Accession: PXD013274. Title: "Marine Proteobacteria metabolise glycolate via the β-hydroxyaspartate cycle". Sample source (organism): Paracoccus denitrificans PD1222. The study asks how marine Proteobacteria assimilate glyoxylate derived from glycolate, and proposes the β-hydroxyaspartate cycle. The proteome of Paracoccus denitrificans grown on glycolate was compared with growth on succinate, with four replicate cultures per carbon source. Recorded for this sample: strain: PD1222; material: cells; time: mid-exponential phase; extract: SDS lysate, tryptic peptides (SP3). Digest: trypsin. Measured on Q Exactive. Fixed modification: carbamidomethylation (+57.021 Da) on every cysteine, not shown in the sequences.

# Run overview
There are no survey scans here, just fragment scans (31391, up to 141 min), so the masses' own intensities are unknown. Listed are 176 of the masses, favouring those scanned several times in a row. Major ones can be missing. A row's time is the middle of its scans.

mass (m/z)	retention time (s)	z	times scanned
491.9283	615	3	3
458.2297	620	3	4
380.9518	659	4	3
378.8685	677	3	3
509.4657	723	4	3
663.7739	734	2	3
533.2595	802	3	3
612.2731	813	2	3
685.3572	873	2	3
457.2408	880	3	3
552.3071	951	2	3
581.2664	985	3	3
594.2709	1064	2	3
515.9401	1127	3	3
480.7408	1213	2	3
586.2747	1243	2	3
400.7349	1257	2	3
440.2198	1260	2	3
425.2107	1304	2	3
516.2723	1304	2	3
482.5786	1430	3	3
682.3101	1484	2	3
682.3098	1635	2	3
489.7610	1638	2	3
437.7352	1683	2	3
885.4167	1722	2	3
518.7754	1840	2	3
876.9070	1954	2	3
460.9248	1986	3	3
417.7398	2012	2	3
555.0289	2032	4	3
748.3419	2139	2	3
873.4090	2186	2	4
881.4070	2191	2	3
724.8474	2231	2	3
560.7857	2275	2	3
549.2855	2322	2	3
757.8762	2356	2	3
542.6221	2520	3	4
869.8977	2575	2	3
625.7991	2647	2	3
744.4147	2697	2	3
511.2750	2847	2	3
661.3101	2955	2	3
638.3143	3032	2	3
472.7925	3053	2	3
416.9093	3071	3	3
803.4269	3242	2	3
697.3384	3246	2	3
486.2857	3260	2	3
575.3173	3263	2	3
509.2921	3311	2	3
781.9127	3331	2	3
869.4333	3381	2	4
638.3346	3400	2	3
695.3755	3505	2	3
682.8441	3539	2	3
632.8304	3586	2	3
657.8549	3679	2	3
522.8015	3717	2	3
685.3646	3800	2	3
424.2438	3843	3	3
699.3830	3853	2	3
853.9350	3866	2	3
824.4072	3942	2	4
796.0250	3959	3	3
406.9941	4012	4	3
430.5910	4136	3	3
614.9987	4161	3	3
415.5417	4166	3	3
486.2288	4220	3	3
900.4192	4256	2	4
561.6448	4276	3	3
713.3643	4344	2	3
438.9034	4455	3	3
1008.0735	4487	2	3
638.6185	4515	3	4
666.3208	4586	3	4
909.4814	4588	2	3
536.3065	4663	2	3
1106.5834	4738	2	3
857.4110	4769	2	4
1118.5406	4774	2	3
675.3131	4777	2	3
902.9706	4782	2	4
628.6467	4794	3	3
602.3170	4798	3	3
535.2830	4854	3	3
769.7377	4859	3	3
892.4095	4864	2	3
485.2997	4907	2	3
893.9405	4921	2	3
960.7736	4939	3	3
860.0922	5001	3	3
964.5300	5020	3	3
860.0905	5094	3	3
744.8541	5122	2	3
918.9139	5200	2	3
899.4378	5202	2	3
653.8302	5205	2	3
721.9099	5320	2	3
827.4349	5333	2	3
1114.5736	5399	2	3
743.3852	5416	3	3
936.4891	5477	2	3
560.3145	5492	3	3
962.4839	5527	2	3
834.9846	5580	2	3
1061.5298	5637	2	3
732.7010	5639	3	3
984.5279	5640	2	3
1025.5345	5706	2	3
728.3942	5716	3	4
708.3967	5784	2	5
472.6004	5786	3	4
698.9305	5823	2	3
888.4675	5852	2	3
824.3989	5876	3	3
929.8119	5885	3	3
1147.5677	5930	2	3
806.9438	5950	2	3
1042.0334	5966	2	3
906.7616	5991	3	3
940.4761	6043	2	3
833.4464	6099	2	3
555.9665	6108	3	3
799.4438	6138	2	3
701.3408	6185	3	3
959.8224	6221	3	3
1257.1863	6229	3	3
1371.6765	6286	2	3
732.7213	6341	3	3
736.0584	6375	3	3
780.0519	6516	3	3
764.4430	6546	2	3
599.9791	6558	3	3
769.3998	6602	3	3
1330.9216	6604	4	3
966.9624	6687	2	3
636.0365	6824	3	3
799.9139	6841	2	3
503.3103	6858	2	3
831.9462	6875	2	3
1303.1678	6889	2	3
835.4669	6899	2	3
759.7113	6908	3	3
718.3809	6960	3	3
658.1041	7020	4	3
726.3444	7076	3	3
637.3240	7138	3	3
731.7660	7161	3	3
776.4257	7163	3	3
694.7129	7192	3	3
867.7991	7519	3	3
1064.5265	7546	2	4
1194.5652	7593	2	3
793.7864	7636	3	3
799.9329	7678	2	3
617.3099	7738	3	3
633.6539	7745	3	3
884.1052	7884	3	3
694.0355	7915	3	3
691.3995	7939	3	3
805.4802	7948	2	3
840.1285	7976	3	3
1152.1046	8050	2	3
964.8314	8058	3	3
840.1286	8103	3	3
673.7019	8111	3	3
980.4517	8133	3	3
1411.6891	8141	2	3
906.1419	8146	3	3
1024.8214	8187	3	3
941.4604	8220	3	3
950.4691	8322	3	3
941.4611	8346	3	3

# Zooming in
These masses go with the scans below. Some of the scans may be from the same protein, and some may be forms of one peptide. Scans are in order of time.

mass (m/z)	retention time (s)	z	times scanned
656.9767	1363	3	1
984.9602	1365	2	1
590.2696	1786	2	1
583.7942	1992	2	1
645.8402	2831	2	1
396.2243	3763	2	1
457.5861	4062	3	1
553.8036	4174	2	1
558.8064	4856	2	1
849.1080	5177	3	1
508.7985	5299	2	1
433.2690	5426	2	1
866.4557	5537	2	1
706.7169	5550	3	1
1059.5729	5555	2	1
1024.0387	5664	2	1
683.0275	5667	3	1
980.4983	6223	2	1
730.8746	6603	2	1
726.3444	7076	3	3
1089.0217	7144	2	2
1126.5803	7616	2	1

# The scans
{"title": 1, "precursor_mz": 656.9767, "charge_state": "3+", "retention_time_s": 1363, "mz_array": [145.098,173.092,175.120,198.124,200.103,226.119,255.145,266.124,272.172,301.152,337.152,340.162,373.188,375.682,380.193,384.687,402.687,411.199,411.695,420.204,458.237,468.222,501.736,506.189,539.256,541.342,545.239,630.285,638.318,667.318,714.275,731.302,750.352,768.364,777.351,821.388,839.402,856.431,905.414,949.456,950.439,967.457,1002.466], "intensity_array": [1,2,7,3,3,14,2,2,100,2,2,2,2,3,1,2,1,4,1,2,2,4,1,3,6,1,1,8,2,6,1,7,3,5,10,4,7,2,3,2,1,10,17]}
Peptide call: TTHQAQTAQPQFGDADPR (confidence 99%)
From: Transcriptional regulator, MarR family (Pden_0295, A1AYR5)
Annotation:
mz,ion
145.10,internal TA-CO
173.09,internal TA
175.12,y1
198.12,internal QP-CO
200.10,internal QA
226.12,internal QP
255.15,y2-NH3
266.12,internal HQ
272.17,y2
301.15,internal AQT
340.16,b3
373.19,internal PQF
375.68,b7-H2O²⁺
384.69,b7²⁺
411.20,b8-H2O²⁺
411.70,b8-NH3²⁺
420.20,b8²⁺
458.24,y4
468.22,b4
501.74,y9²⁺
539.26,b5
545.24,internal PQFGD
630.29,y6
667.32,b6
750.35,b7-H2O
768.36,b7
777.35,y7
821.39,b8-H2O
839.40,b8
905.41,y8
949.46,b9-H2O
950.44,b9-NH3
967.46,b9
1002.47,y9

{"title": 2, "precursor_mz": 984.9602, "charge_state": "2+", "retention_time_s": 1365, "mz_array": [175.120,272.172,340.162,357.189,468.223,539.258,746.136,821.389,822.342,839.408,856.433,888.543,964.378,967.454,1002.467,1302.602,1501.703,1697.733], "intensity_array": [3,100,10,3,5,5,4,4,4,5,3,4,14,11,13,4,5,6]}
The same neutral mass as scan 1, at another charge and at about the same time. Shared peaks include scan 1's b3, b4, b5, b8, b9, y1, y2 and y9.
Peptide call: TTHQAQTAQPQFGDADPR (confidence 90%)
From: Transcriptional regulator, MarR family (Pden_0295, A1AYR5)
Annotation:
mz,ion
175.12,y1
272.17,y2
340.16,b3
468.22,b4
539.26,b5
821.39,b8-H2O
839.41,b8
967.45,b9
1002.47,y9
1302.60,y12
1501.70,y14
1697.73,b16

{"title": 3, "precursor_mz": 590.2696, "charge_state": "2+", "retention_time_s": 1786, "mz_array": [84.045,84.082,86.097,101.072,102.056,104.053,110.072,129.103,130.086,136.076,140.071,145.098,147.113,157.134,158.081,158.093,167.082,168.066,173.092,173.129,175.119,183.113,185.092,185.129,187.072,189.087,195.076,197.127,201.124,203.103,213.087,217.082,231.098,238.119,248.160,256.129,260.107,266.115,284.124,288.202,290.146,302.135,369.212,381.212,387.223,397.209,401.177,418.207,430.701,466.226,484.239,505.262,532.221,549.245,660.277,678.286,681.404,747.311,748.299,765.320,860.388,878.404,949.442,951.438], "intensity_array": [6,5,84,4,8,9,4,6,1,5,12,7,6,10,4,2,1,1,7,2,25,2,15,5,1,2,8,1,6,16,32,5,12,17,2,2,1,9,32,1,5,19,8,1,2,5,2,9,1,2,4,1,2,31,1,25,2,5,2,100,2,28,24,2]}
Peptide call: ETALSEMQDR (confidence 99%)
From: UPF0145 protein Pden_3965 (Pden_3965, A1B937)
Annotation:
mz,ion
84.05,imm(E-H2O)
86.10,imm(L/I)
101.07,imm(Q)
102.06,a1
104.05,imm(M)
145.10,internal TA-CO
157.13,internal AL-CO
158.09,y1-NH3
173.09,internal TA
173.13,internal LS-CO
175.12,y1
183.11,internal LS-H2O
185.13,internal AL
189.09,internal SE-CO
201.12,internal LS
203.10,a2
213.09,b2-H2O
217.08,internal SE
231.10,b2
260.11,internal MQ
284.12,b3-H2O
290.15,y2
302.14,b3
397.21,b4-H2O
401.18,y3-NH3
418.21,y3
430.70,y7-H2O²⁺
484.24,b5-H2O
532.22,y4-NH3
549.25,y4
660.28,y5-H2O
678.29,y5
747.31,y6-H2O
748.30,y6-NH3
765.32,y6
860.39,y7-H2O
878.40,y7
949.44,y8

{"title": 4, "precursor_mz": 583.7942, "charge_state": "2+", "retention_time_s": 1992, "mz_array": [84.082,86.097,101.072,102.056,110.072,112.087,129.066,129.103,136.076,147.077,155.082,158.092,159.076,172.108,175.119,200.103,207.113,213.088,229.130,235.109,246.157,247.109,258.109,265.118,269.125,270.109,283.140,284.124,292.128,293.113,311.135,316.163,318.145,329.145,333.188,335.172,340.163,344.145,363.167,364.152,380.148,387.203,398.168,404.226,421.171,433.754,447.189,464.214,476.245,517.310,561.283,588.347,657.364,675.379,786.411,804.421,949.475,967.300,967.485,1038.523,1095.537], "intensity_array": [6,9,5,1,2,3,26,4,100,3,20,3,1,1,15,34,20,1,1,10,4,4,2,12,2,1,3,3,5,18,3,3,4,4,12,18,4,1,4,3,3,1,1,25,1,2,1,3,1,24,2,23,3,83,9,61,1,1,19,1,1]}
Peptide call: AGAYESALASAR (confidence 99%)
From: UPF0145 protein Pden_3965 (Pden_3965, A1B937)
Annotation:
mz,ion
86.10,imm(L/I)
101.07,a2
102.06,imm(E)
112.09,imm(R-NH3)
129.07,b2
136.08,imm(Y)
158.09,y1-NH3
159.08,internal SA
172.11,a3
175.12,y1
200.10,b3
207.11,internal AY-CO
229.13,y2-NH3
235.11,internal AY
246.16,y2
265.12,internal YE-CO
292.13,internal GAY
293.11,internal YE
316.16,y3-NH3
333.19,y3
335.17,a4
363.17,b4
364.15,internal AYE
380.15,internal YES
387.20,y4-NH3
404.23,y4
421.17,internal GAYE
517.31,y5
588.35,y6
657.36,y7-H2O
675.38,y7
786.41,y8-H2O
804.42,y8
949.48,y9-H2O
967.49,y9
1038.52,y10
1095.54,y11

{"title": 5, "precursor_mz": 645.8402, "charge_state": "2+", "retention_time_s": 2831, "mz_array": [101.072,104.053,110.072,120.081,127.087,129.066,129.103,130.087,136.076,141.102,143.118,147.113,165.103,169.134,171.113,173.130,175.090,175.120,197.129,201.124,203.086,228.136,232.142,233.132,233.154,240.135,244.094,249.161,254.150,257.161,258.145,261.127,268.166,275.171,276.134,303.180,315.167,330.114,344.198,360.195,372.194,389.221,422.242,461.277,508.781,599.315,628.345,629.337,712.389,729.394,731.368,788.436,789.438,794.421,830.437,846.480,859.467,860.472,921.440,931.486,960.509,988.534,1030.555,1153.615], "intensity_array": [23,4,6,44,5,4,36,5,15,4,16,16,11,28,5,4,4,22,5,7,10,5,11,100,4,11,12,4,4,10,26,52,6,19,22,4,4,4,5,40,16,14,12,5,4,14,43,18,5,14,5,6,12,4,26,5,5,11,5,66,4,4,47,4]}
Peptide call: M(ox)IVTTTPGIEGR (confidence 99%)
From: UPF0145 protein Pden_3965 (Pden_3965, A1B937)
Annotation:
mz,ion
104.05,imm(M)
143.12,internal GI-CO
171.11,internal GI
173.13,internal VT-CO
175.12,y1
197.13,b2-CH4SO
201.12,internal VT
232.14,y2
233.13,a2
261.13,b2
268.17,internal PGI
360.20,b3
628.35,y6
729.39,y7
830.44,y8
931.49,y9
1030.56,y10

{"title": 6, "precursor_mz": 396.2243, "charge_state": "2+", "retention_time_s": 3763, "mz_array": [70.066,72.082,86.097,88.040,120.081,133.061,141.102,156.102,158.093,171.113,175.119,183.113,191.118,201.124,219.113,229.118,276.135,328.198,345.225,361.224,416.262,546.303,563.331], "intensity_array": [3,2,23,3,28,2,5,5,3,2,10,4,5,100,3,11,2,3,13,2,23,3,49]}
Peptide call: DIFAGIR (confidence 95%)
From: UPF0145 protein Pden_3965 (Pden_3965, A1B937)
Annotation:
mz,ion
86.10,imm(L/I)
88.04,a1
120.08,imm(F)
158.09,y1-NH3
171.11,internal GI
175.12,y1
191.12,internal FA-CO
201.12,a2
219.11,internal FA
229.12,b2
276.14,internal FAG
328.20,y3-NH3
345.23,y3
416.26,y4
546.30,y5-NH3
563.33,y5

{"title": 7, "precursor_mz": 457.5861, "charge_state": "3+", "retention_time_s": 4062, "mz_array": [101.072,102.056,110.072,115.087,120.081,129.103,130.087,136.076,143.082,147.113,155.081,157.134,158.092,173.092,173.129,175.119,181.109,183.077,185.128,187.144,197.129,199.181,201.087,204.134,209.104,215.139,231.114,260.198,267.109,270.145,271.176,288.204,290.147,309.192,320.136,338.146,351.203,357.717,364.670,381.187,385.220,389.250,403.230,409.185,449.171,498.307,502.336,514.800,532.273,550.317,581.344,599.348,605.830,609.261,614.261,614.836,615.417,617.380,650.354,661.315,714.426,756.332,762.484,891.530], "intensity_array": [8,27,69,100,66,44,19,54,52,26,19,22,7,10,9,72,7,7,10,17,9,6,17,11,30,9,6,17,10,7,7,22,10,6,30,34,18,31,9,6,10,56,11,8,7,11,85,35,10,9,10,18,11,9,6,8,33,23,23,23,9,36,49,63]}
Peptide call: AAEAHEFILTLR (confidence 99%)
From: ABC transporter related protein (Pden_2576, A1B569)
Annotation:
mz,ion
102.06,imm(E)
110.07,imm(H)
115.09,a2
120.08,imm(F)
143.08,b2
158.09,y1-NH3
173.09,internal AE-CO
175.12,y1
181.11,internal AH-CO
183.08,internal AE-H2O
187.14,internal LT-CO
197.13,internal LT-H2O
201.09,internal AE
209.10,internal AH
215.14,internal LT
267.11,internal HE
271.18,y2-NH3
288.20,y2
320.14,internal EAH-H2O
338.15,internal EAH
389.25,y3
409.19,internal AEAH
502.34,y4
514.80,y8²⁺
550.32,y9²⁺
605.83,y10-H2O²⁺
609.26,b6
614.84,y10²⁺
615.42,y5
650.35,y11²⁺
756.33,b7
762.48,y6
891.53,y7

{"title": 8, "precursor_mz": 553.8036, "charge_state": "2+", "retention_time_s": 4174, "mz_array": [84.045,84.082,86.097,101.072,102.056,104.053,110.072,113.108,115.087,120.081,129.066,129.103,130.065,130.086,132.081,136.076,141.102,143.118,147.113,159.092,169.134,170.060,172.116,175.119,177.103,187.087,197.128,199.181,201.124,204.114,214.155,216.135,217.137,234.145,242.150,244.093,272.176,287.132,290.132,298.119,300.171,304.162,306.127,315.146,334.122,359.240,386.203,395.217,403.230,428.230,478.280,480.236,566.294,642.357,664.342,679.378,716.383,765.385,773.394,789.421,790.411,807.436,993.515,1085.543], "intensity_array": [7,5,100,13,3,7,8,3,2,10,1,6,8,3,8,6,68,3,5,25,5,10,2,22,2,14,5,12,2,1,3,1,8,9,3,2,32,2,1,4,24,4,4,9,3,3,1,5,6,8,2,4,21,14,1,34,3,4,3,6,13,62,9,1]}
Peptide call: IWQIYVER (confidence 99%)
From: Transcriptional regulator, MarR family (Pden_0295, A1AYR5)
Annotation:
mz,ion
84.05,imm(E-H2O)
86.10,imm(L/I)
101.07,imm(Q)
102.06,imm(E)
136.08,imm(Y)
159.09,imm(W)
175.12,y1
214.16,internal QI-CO
242.15,internal QI
272.18,a2
287.13,y2-NH3
300.17,b2
304.16,y2
315.15,internal WQ
386.20,y3-NH3
395.22,y6-H2O²⁺
403.23,y3
428.23,b3
566.29,y4
679.38,y5
789.42,y6-H2O
790.41,y6-NH3
807.44,y6
993.52,y7

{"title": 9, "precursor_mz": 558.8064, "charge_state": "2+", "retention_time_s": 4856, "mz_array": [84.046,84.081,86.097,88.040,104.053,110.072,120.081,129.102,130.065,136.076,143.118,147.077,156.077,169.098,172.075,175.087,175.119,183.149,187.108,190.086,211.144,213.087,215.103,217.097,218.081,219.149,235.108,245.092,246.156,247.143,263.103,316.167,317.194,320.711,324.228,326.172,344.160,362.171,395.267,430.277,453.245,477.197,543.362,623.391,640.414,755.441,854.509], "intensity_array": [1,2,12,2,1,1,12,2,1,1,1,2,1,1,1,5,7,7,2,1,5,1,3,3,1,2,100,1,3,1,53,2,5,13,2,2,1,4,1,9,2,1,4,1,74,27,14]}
Peptide call: DFVDPILAAR (confidence 99%)
From: Outer membrane protein beta-barrel domain-containing protein (Pden_3587, A1B811)
Annotation:
mz,ion
86.10,imm(L/I)
88.04,a1
120.08,imm(F)
175.12,y1
183.15,internal PI-CO
187.11,internal VD-CO
211.14,internal PI
213.09,internal DP
215.10,internal VD
219.15,internal FV-CO
235.11,a2
245.09,b2-H2O
246.16,y2
247.14,internal FV
263.10,b2
317.19,y3
320.71,y6²⁺
324.23,internal PIL
326.17,internal DPI
344.16,b3-H2O
362.17,b3
395.27,internal PILA
430.28,y4
477.20,b4
543.36,y5
623.39,y6-NH3
640.41,y6
755.44,y7
854.51,y8

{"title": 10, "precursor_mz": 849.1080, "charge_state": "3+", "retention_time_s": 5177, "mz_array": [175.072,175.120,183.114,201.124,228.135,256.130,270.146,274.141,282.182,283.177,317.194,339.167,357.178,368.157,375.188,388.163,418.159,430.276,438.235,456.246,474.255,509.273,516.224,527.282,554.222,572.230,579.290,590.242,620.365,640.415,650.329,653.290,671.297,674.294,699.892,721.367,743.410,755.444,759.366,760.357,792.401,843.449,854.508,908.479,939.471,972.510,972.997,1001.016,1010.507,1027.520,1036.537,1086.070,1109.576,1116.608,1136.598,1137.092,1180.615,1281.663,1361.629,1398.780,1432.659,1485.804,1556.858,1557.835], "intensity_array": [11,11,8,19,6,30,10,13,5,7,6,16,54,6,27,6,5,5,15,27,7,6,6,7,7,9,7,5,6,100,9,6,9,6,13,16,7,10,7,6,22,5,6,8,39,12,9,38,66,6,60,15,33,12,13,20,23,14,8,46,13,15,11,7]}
Relative to scan 9, the neutral mass is about 1428.70 Da heavier. The peaks in common include scan 9's y1, y3, y4, y6, y7 and y8.
Peptide call: SSVTVAGGAMQASPGKDFVDPILAAR (confidence 99%)
From: Outer membrane protein beta-barrel domain-containing protein (Pden_3587, A1B811)
Annotation:
mz,ion
175.07,b2
175.12,y1
183.11,internal VT-H2O
201.12,internal VT
228.14,internal VAG
256.13,b3-H2O
274.14,b3
283.18,internal PGK
317.19,y3
357.18,b4-H2O
375.19,b4
430.28,y4
456.25,b5-H2O
474.26,b5
527.28,b6-H2O
640.42,y6
699.89,y13²⁺
743.41,y14²⁺
755.44,y7
854.51,y8
908.48,y17²⁺
972.51,y19²⁺
1001.02,y20²⁺
1036.54,y21²⁺
1086.07,y22²⁺
1116.61,y10
1136.60,y23²⁺
1137.09,y23²⁺ isotope
1398.78,y13
1485.80,y14
1556.86,y15
Another precursor seems to contribute: GGSDTTAVAFAAAFGAER (2+), giving b5 418.16, y5 579.29, b7 590.24, y6 650.33, y7 721.37, y8 792.40, y9 939.47, y10 1010.51, y11 1109.58, y12 1180.62, y13 1281.66

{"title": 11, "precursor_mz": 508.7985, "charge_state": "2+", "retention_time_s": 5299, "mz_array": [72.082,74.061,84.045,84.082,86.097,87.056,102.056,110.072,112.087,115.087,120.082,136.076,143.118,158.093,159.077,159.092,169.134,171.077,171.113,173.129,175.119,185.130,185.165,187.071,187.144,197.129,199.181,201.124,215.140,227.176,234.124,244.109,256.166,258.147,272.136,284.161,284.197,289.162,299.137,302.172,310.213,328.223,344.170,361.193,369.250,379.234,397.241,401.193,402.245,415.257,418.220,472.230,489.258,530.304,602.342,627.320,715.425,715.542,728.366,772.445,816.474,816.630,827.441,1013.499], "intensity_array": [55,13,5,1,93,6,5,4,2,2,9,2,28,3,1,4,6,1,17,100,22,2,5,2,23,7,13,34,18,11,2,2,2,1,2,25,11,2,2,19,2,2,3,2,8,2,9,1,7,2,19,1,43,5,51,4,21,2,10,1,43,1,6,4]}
Peptide call: SLTLLAGWR (confidence 99%)
From: Outer membrane protein beta-barrel domain-containing protein (Pden_3587, A1B811)
Annotation:
mz,ion
74.06,imm(T)
86.10,imm(L/I)
112.09,imm(R-NH3)
158.09,y1-NH3
159.09,imm(W)
173.13,a2
175.12,y1
185.13,internal LA
187.14,internal LT-CO
197.13,internal LT-H2O
199.18,internal LL-CO
201.12,b2
215.14,internal LT
227.18,internal LL
244.11,internal GW
284.16,b3-H2O
302.17,b3
310.21,internal LTL-H2O
328.22,internal LTL
344.17,y2-NH3
397.24,b4-H2O
401.19,y3-NH3
415.26,b4
418.22,y3
472.23,y4-NH3
489.26,y4
602.34,y5
715.43,y6
816.47,y7

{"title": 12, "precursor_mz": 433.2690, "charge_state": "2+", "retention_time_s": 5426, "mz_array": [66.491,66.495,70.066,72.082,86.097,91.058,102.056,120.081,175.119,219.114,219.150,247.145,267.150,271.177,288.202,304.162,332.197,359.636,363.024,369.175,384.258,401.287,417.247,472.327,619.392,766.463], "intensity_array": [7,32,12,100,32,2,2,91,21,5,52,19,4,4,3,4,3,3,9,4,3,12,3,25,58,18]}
Peptide call: VFFAILR (confidence 99%)
From: Transcriptional regulator, MarR family (Pden_0295, A1AYR5)
Annotation:
mz,ion
72.08,imm(V)
86.10,imm(L/I)
120.08,imm(F)
175.12,y1
219.11,internal FA
219.15,a2
247.15,b2
271.18,y2-NH3
288.20,y2
332.20,internal FAI
384.26,y3-NH3
401.29,y3
472.33,y4
619.39,y5
766.46,y6

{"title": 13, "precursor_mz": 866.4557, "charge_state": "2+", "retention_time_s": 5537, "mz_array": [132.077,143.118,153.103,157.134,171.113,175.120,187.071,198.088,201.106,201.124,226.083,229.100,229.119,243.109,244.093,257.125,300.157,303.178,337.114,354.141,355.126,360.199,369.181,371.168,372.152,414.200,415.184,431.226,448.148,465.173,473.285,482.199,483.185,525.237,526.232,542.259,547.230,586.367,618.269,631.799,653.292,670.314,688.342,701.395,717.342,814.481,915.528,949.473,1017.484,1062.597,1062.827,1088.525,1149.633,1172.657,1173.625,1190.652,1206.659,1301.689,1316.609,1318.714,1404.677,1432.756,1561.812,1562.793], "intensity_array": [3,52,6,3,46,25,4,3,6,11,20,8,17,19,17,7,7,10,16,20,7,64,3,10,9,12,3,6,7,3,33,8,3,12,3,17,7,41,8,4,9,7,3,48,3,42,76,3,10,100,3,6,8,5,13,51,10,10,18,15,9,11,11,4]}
Peptide call: AVENQQFTLDLLGGAR (confidence 99%)
From: Outer membrane protein beta-barrel domain-containing protein (Pden_3587, A1B811)
Annotation:
mz,ion
143.12,a2
153.10,b2-H2O
171.11,b2
175.12,y1
201.12,internal VE-CO
226.08,internal EN-H2O
229.12,internal VE
243.11,internal NQ
244.09,internal EN
257.13,internal QQ
300.16,b3
303.18,y3
354.14,internal ENQ-H2O
360.20,y4
371.17,internal NQQ
372.15,internal ENQ
414.20,b4
473.29,y5
542.26,b5
586.37,y6
653.29,b6-NH3
670.31,b6
701.40,y7
814.48,y8
915.53,y9
1062.60,y10
1173.63,y11-NH3
1190.65,y11
1301.69,y12-NH3
1318.71,y12
1432.76,y13
1561.81,y14

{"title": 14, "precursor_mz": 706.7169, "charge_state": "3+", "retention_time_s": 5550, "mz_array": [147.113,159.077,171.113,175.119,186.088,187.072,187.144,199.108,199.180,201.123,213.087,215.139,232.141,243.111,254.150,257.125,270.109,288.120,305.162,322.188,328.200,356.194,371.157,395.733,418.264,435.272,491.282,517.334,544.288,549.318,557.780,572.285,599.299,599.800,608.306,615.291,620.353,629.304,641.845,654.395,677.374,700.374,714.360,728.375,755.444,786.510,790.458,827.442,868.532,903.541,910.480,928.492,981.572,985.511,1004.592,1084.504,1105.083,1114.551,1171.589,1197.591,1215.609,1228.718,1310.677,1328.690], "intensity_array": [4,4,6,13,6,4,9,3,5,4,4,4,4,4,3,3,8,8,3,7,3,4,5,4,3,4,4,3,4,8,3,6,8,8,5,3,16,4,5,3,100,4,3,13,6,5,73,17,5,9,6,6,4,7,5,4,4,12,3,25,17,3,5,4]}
Peptide call: ISAYHGVVTGETIIGANIFR (confidence 99%)
From: UPF0145 protein Pden_3965 (Pden_3965, A1B937)
Annotation:
mz,ion
159.08,internal SA
171.11,internal IG
175.12,y1
186.09,internal AN
187.07,internal GE
187.14,internal TI-CO
201.12,b2
215.14,internal TI
243.11,internal GAN
254.15,b3-H2O
270.11,internal TGE-H2O
288.12,internal TGE
305.16,y2-NH3
322.19,y2
356.19,internal IGAN
395.73,y7²⁺
435.27,y3
544.29,a5
549.32,y4
557.78,b11²⁺
572.29,b5
599.30,b12-H2O²⁺
599.80,b12-H2O²⁺ isotope
608.31,b12²⁺
620.35,y5
629.30,b6
677.37,y6
700.37,a7
728.38,b7
790.46,y7
827.44,b8
903.54,y8
910.48,b9-H2O
928.49,b9
985.51,b10
1004.59,y9
1114.55,b11
1197.59,b12-H2O
1215.61,b12
1310.68,b13-H2O
1328.69,b13
Another precursor seems to contribute: MPTGGGIFGGQTHSQSPEALLTHVTGLK (4+), giving y1 147.11, y4 418.26, y5 517.33, y6 654.40, y7 755.44, y8 868.53

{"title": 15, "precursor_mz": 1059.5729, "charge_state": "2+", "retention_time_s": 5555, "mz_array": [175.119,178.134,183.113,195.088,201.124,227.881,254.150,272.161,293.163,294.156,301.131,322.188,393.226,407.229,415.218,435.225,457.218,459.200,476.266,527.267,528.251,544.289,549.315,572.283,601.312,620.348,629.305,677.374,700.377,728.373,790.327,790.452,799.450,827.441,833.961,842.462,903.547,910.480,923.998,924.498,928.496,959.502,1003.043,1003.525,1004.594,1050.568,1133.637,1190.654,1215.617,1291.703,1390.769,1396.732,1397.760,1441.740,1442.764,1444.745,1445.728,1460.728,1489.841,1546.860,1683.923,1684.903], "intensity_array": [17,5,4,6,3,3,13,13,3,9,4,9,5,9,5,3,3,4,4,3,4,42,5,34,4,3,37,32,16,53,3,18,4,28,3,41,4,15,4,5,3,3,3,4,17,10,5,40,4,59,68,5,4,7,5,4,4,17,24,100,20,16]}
The same neutral mass as scan 14, at another charge and at about the same time. Shared peaks include that scan's y1, y2, y4, y5, y6, y7, y8 and y9.
Peptide call: ISAYHGVVTGETIIGANIFR (confidence 99%)
From: UPF0145 protein Pden_3965 (Pden_3965, A1B937)
Annotation:
mz,ion
175.12,y1
183.11,b2-H2O
195.09,internal HG
201.12,b2
254.15,b3-H2O
272.16,b3
294.16,internal HGV
301.13,internal YH
322.19,y2
393.23,internal HGVV
407.23,a4
435.23,b4
457.22,internal YHGV
459.20,internal SAYH
544.29,a5
549.32,y4
572.28,b5
601.31,a6
620.35,y5
629.31,b6
677.37,y6
700.38,a7
728.37,b7
790.45,y7
799.45,a8
827.44,b8
842.46,y16²⁺
903.55,y8
910.48,b9-H2O
924.00,y17²⁺
924.50,y17²⁺ isotope
928.50,b9
1004.59,y9
1050.57,precursor-H2O²⁺
1133.64,y10
1190.65,y11
1291.70,y12
1390.77,y13
1489.84,y14
1546.86,y15
1683.92,y16

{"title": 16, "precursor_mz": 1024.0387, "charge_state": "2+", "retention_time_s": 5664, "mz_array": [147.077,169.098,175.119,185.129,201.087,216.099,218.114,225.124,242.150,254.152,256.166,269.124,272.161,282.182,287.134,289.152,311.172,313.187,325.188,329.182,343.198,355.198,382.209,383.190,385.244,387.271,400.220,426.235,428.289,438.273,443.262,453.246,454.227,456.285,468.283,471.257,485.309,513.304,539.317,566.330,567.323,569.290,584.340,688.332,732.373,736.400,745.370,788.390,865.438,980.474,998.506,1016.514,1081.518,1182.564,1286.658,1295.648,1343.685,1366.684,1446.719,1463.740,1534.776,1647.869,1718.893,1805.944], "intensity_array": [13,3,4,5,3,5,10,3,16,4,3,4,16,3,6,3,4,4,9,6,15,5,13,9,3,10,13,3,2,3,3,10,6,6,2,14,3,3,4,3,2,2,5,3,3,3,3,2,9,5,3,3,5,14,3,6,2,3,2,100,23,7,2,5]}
Peptide call: IQSALAPALTTDEAYDLVR (confidence 99%)
From: Transcriptional regulator, MarR family (Pden_0295, A1AYR5)
Annotation:
mz,ion
169.10,internal AP
175.12,y1
185.13,internal AL
201.09,internal EA
216.10,internal QS
225.12,b2-NH3
242.15,b2
254.15,internal SAL-H2O
256.17,internal ALA
269.12,internal QSA-H2O
272.16,internal SAL
282.18,internal LAP
287.13,internal QSA
311.17,b3-H2O
329.18,b3
343.20,internal SALA
382.21,b4-H2O
383.19,b4-NH3
387.27,y3
400.22,b4
485.31,a5
513.30,b5
566.33,b6-H2O
584.34,b6
732.37,y13²⁺
736.40,y6
865.44,y7
980.47,y8
1081.52,y9
1182.56,y10
1295.65,y11
1366.68,y12
1446.72,y13-NH3
1463.74,y13
1534.78,y14
1647.87,y15
1718.89,y16
1805.94,y17
Another precursor seems to contribute: VSISSTMGPGVSLDLGSTAAAQ (2+), giving y1 147.08, y2 218.11, y3 289.15, b11 1016.51, y14 1286.66, y15 1343.69

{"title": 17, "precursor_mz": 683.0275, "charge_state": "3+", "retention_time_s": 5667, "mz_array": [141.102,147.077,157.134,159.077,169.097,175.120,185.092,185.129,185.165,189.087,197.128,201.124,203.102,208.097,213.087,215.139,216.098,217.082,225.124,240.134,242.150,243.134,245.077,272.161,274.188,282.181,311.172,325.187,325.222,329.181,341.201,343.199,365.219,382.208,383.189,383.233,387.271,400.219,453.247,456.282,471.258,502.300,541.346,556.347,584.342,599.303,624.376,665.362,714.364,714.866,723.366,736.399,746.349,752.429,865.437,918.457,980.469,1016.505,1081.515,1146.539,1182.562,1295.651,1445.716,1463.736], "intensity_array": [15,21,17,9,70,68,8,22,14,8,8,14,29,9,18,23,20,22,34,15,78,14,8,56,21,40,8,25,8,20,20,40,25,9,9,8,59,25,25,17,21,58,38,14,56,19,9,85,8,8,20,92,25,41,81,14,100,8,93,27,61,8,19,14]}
The same neutral mass as scan 16, at another charge and at about the same time. Shared peaks include scan 16's y3, y6, y7, y8, y9, y10, y11 and y13.
Peptide call: IQSALAPALTTDEAYDLVR (confidence 98%)
From: Transcriptional regulator, MarR family (Pden_0295, A1AYR5)
Annotation:
mz,ion
141.10,internal AP-CO
157.13,internal AL-CO
159.08,internal SA
169.10,internal AP
175.12,y1
185.09,internal TT-H2O
185.13,internal AL
189.09,internal TD-CO
197.13,internal LT-H2O
203.10,internal TT
215.14,internal LT
216.10,internal QS
217.08,internal TD
225.12,b2-NH3
240.13,internal APA
242.15,b2
245.08,internal DE
272.16,internal SAL
274.19,y2
282.18,internal LAP
311.17,b3-H2O
329.18,b3
343.20,internal SALA
382.21,b4-H2O
383.19,b4-NH3
387.27,y3
400.22,b4
502.30,y4
556.35,a6
584.34,b6
599.30,internal PALTTD
665.36,y5
723.37,y13-H2O²⁺
736.40,y6
752.43,b8
865.44,y7
980.47,y8
1081.52,y9
1182.56,y10
1295.65,y11
1445.72,y13-H2O
1463.74,y13

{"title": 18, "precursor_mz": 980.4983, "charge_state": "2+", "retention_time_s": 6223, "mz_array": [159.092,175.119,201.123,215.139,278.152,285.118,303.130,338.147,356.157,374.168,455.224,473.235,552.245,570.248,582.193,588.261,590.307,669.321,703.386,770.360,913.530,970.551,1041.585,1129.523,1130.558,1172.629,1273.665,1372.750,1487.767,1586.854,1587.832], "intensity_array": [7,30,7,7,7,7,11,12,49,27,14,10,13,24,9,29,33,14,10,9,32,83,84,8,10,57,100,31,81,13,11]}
Peptide call: SGGTAVDVTMAGPLLGATWR (confidence 99%)
From: Outer membrane protein beta-barrel domain-containing protein (Pden_3587, A1B811)
Annotation:
mz,ion
159.09,imm(W)
175.12,y1
201.12,internal VT
285.12,b4-H2O
303.13,b4
356.16,b5-H2O
374.17,b5
455.22,b6-H2O
473.24,b6
570.25,b7-H2O
588.26,b7
590.31,y5
669.32,b8-H2O
703.39,y6
770.36,b9-H2O
913.53,y8
970.55,y9
1041.59,y10
1172.63,y11
1273.67,y12
1372.75,y13
1487.77,y14
1586.85,y15

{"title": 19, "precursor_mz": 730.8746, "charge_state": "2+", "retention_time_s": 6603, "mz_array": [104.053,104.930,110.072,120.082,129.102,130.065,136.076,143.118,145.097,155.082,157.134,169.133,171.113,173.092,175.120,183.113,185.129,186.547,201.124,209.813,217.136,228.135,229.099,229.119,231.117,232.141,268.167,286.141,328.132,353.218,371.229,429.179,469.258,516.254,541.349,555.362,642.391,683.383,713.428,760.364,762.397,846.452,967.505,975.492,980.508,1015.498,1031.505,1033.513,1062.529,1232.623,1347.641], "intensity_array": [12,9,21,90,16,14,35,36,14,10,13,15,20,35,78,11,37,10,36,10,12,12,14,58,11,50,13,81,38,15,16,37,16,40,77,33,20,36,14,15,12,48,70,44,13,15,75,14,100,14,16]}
Peptide call: IDGLSEYTIFFR (confidence 99%)
From: Carbohydrate ABC transporter membrane protein 2, CUT1 family (Pden_2470, A1B4W3)
Annotation:
mz,ion
120.08,imm(F)
136.08,imm(Y)
143.12,internal GL-CO
171.11,internal GL
175.12,y1
201.12,a2
229.12,b2
286.14,b3
469.26,y3
683.38,y5
846.45,y6
975.49,y7
1062.53,y8
1232.62,y10

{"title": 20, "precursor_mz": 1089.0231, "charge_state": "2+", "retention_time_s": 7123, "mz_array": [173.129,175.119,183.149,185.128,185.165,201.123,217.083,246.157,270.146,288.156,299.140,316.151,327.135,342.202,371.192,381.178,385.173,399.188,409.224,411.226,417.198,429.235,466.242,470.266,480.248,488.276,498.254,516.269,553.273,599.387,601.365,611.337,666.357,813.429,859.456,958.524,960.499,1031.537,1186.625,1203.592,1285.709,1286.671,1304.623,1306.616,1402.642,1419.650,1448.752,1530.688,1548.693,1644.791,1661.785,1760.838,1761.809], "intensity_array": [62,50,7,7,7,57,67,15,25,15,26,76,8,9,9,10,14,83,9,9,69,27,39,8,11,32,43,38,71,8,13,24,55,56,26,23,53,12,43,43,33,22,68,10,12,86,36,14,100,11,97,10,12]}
Peptide call: SISEVLEDTDGAFFLSGYAR (confidence 99%)
From: Outer membrane protein beta-barrel domain-containing protein (Pden_3587, A1B811)
Annotation:
mz,ion
173.13,a2
175.12,y1
201.12,b2
217.08,internal SE
246.16,y2
270.15,b3-H2O
288.16,b3
316.15,internal SEV
342.20,internal EVL
399.19,b4-H2O
409.22,y3
417.20,b4
429.24,internal ISEV
466.24,y4
498.25,b5-H2O
516.27,b5
553.27,y5
611.34,b6-H2O
666.36,y6
813.43,y7
960.50,y8
1031.54,y9
1203.59,y11
1304.62,y12
1402.64,y13-NH3
1419.65,y13
1530.69,y14-H2O
1548.69,y14
1661.79,y15
1760.84,y16

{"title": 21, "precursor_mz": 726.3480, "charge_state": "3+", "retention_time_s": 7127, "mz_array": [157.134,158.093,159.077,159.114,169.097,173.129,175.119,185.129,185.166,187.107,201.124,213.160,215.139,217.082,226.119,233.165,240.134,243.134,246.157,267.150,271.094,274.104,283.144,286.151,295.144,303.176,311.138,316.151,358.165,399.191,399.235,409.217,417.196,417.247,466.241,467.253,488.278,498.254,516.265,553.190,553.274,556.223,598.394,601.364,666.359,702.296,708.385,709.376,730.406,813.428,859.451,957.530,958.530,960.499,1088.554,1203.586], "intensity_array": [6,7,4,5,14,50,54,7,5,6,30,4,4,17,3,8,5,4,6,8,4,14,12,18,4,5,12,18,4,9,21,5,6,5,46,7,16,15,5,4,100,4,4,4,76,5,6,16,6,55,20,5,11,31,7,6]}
Same neutral mass as scan 20, in a different charge state and at about the same time. Shared peaks include that scan's y2, y3, y4, y5, y6, y7, y8 and y11.
Peptide call: SISEVLEDTDGAFFLSGYAR (confidence 90%)
From: Outer membrane protein beta-barrel domain-containing protein (Pden_3587, A1B811)
Annotation:
mz,ion
158.09,y1-NH3
173.13,a2
175.12,y1
185.17,internal VL-CO
201.12,b2
213.16,internal VL
215.14,internal LE-CO
217.08,internal SE
243.13,internal LE
246.16,y2
267.15,internal FF-CO
274.10,internal TDG
295.14,internal FF
316.15,internal SEV
399.19,b4-H2O
409.22,y3
417.20,b4
466.24,y4
498.25,b5-H2O
516.27,b5
553.27,y5
666.36,y6
813.43,y7
960.50,y8
1088.55,y10
1203.59,y11

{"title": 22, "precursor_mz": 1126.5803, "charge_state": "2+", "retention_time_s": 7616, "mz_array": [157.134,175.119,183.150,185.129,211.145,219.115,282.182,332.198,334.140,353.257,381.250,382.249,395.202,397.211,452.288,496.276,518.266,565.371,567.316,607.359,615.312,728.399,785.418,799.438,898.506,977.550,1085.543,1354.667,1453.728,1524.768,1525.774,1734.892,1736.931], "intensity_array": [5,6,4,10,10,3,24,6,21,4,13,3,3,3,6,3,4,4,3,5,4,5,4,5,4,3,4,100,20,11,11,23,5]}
Peptide call: AIFADPLAVPTAESFDLVGYR (confidence 99%)
From: Carbohydrate ABC transporter membrane protein 2, CUT1 family (Pden_2470, A1B4W3)
Annotation:
mz,ion
157.13,a2
175.12,y1
183.15,internal PL-CO
185.13,b2
211.15,internal PL
219.12,internal FA
282.18,internal PLA
332.20,b3
334.14,internal FAD
381.25,internal PLAV
395.20,y3
397.21,internal ADPL
518.27,b5
607.36,y5
615.31,b6
728.40,b7
799.44,b8
898.51,b9
977.55,b10-H2O
1085.54,y9
1354.67,y12
1453.73,y13
1524.77,y14
1525.77,y14 isotope
1734.89,y16

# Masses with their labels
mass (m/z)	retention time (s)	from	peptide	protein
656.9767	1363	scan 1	TTHQAQTAQPQFGDADPR	Transcriptional regulator, MarR family (A1AYR5)
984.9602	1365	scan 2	TTHQAQTAQPQFGDADPR	Transcriptional regulator, MarR family (A1AYR5)
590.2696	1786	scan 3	ETALSEMQDR	Pden_3965
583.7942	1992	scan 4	AGAYESALASAR	Pden_3965
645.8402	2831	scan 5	M(ox)IVTTTPGIEGR	Pden_3965
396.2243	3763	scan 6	DIFAGIR	Pden_3965
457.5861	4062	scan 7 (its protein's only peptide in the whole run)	AAEAHEFILTLR	ABC transporter related protein (A1B569) (rests on one peptide)
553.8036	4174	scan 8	IWQIYVER	Transcriptional regulator, MarR family (A1AYR5)
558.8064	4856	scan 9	DFVDPILAAR	Outer membrane protein beta-barrel domain-containing protein (A1B811)
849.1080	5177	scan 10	SSVTVAGGAMQASPGKDFVDPILAAR	Outer membrane protein beta-barrel domain-containing protein (A1B811)
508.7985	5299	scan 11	SLTLLAGWR	Outer membrane protein beta-barrel domain-containing protein (A1B811)
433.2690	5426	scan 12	VFFAILR	Transcriptional regulator, MarR family (A1AYR5)
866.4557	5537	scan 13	AVENQQFTLDLLGGAR	Outer membrane protein beta-barrel domain-containing protein (A1B811)
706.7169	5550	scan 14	ISAYHGVVTGETIIGANIFR	Pden_3965
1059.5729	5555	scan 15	ISAYHGVVTGETIIGANIFR	Pden_3965
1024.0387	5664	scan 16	IQSALAPALTTDEAYDLVR	Transcriptional regulator, MarR family (A1AYR5)
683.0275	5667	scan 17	IQSALAPALTTDEAYDLVR	Transcriptional regulator, MarR family (A1AYR5)
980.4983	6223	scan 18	SGGTAVDVTMAGPLLGATWR	Outer membrane protein beta-barrel domain-containing protein (A1B811)
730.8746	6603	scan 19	IDGLSEYTIFFR	Carbohydrate ABC transporter membrane protein 2, CUT1 family (A1B4W3)
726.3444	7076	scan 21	SISEVLEDTDGAFFLSGYAR	Outer membrane protein beta-barrel domain-containing protein (A1B811)
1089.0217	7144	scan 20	SISEVLEDTDGAFFLSGYAR	Outer membrane protein beta-barrel domain-containing protein (A1B811)
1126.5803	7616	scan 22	AIFADPLAVPTAESFDLVGYR	Carbohydrate ABC transporter membrane protein 2, CUT1 family (A1B4W3)

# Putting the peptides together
- Scans 1, 2, 8, 12, 16 and 17: 4 peptides of Transcriptional regulator, MarR family (Pden_0295, A1AYR5). These scans cover residues 2-19, 25-31 and 125-151 of its 158 residues.
- Scans 3, 4, 5, 6, 14 and 15: 5 peptides of UPF0145 protein Pden_3965 (Pden_3965, A1B937). These scans cover residues 1-12, 14-40 and 47-68 of its 103 residues.
- Scans 9, 10, 11, 13, 18, 20 and 21: 6 peptides of Outer membrane protein beta-barrel domain-containing protein (Pden_3587, A1B811). These scans cover residues 55-74, 109-133, 139-164 and 221-240 of its 241 residues.
- Scans 19 and 22: 2 peptides of Carbohydrate ABC transporter membrane protein 2, CUT1 family (Pden_2470, A1B4W3). These scans cover residues 42-62 and 178-189 of its 279 residues.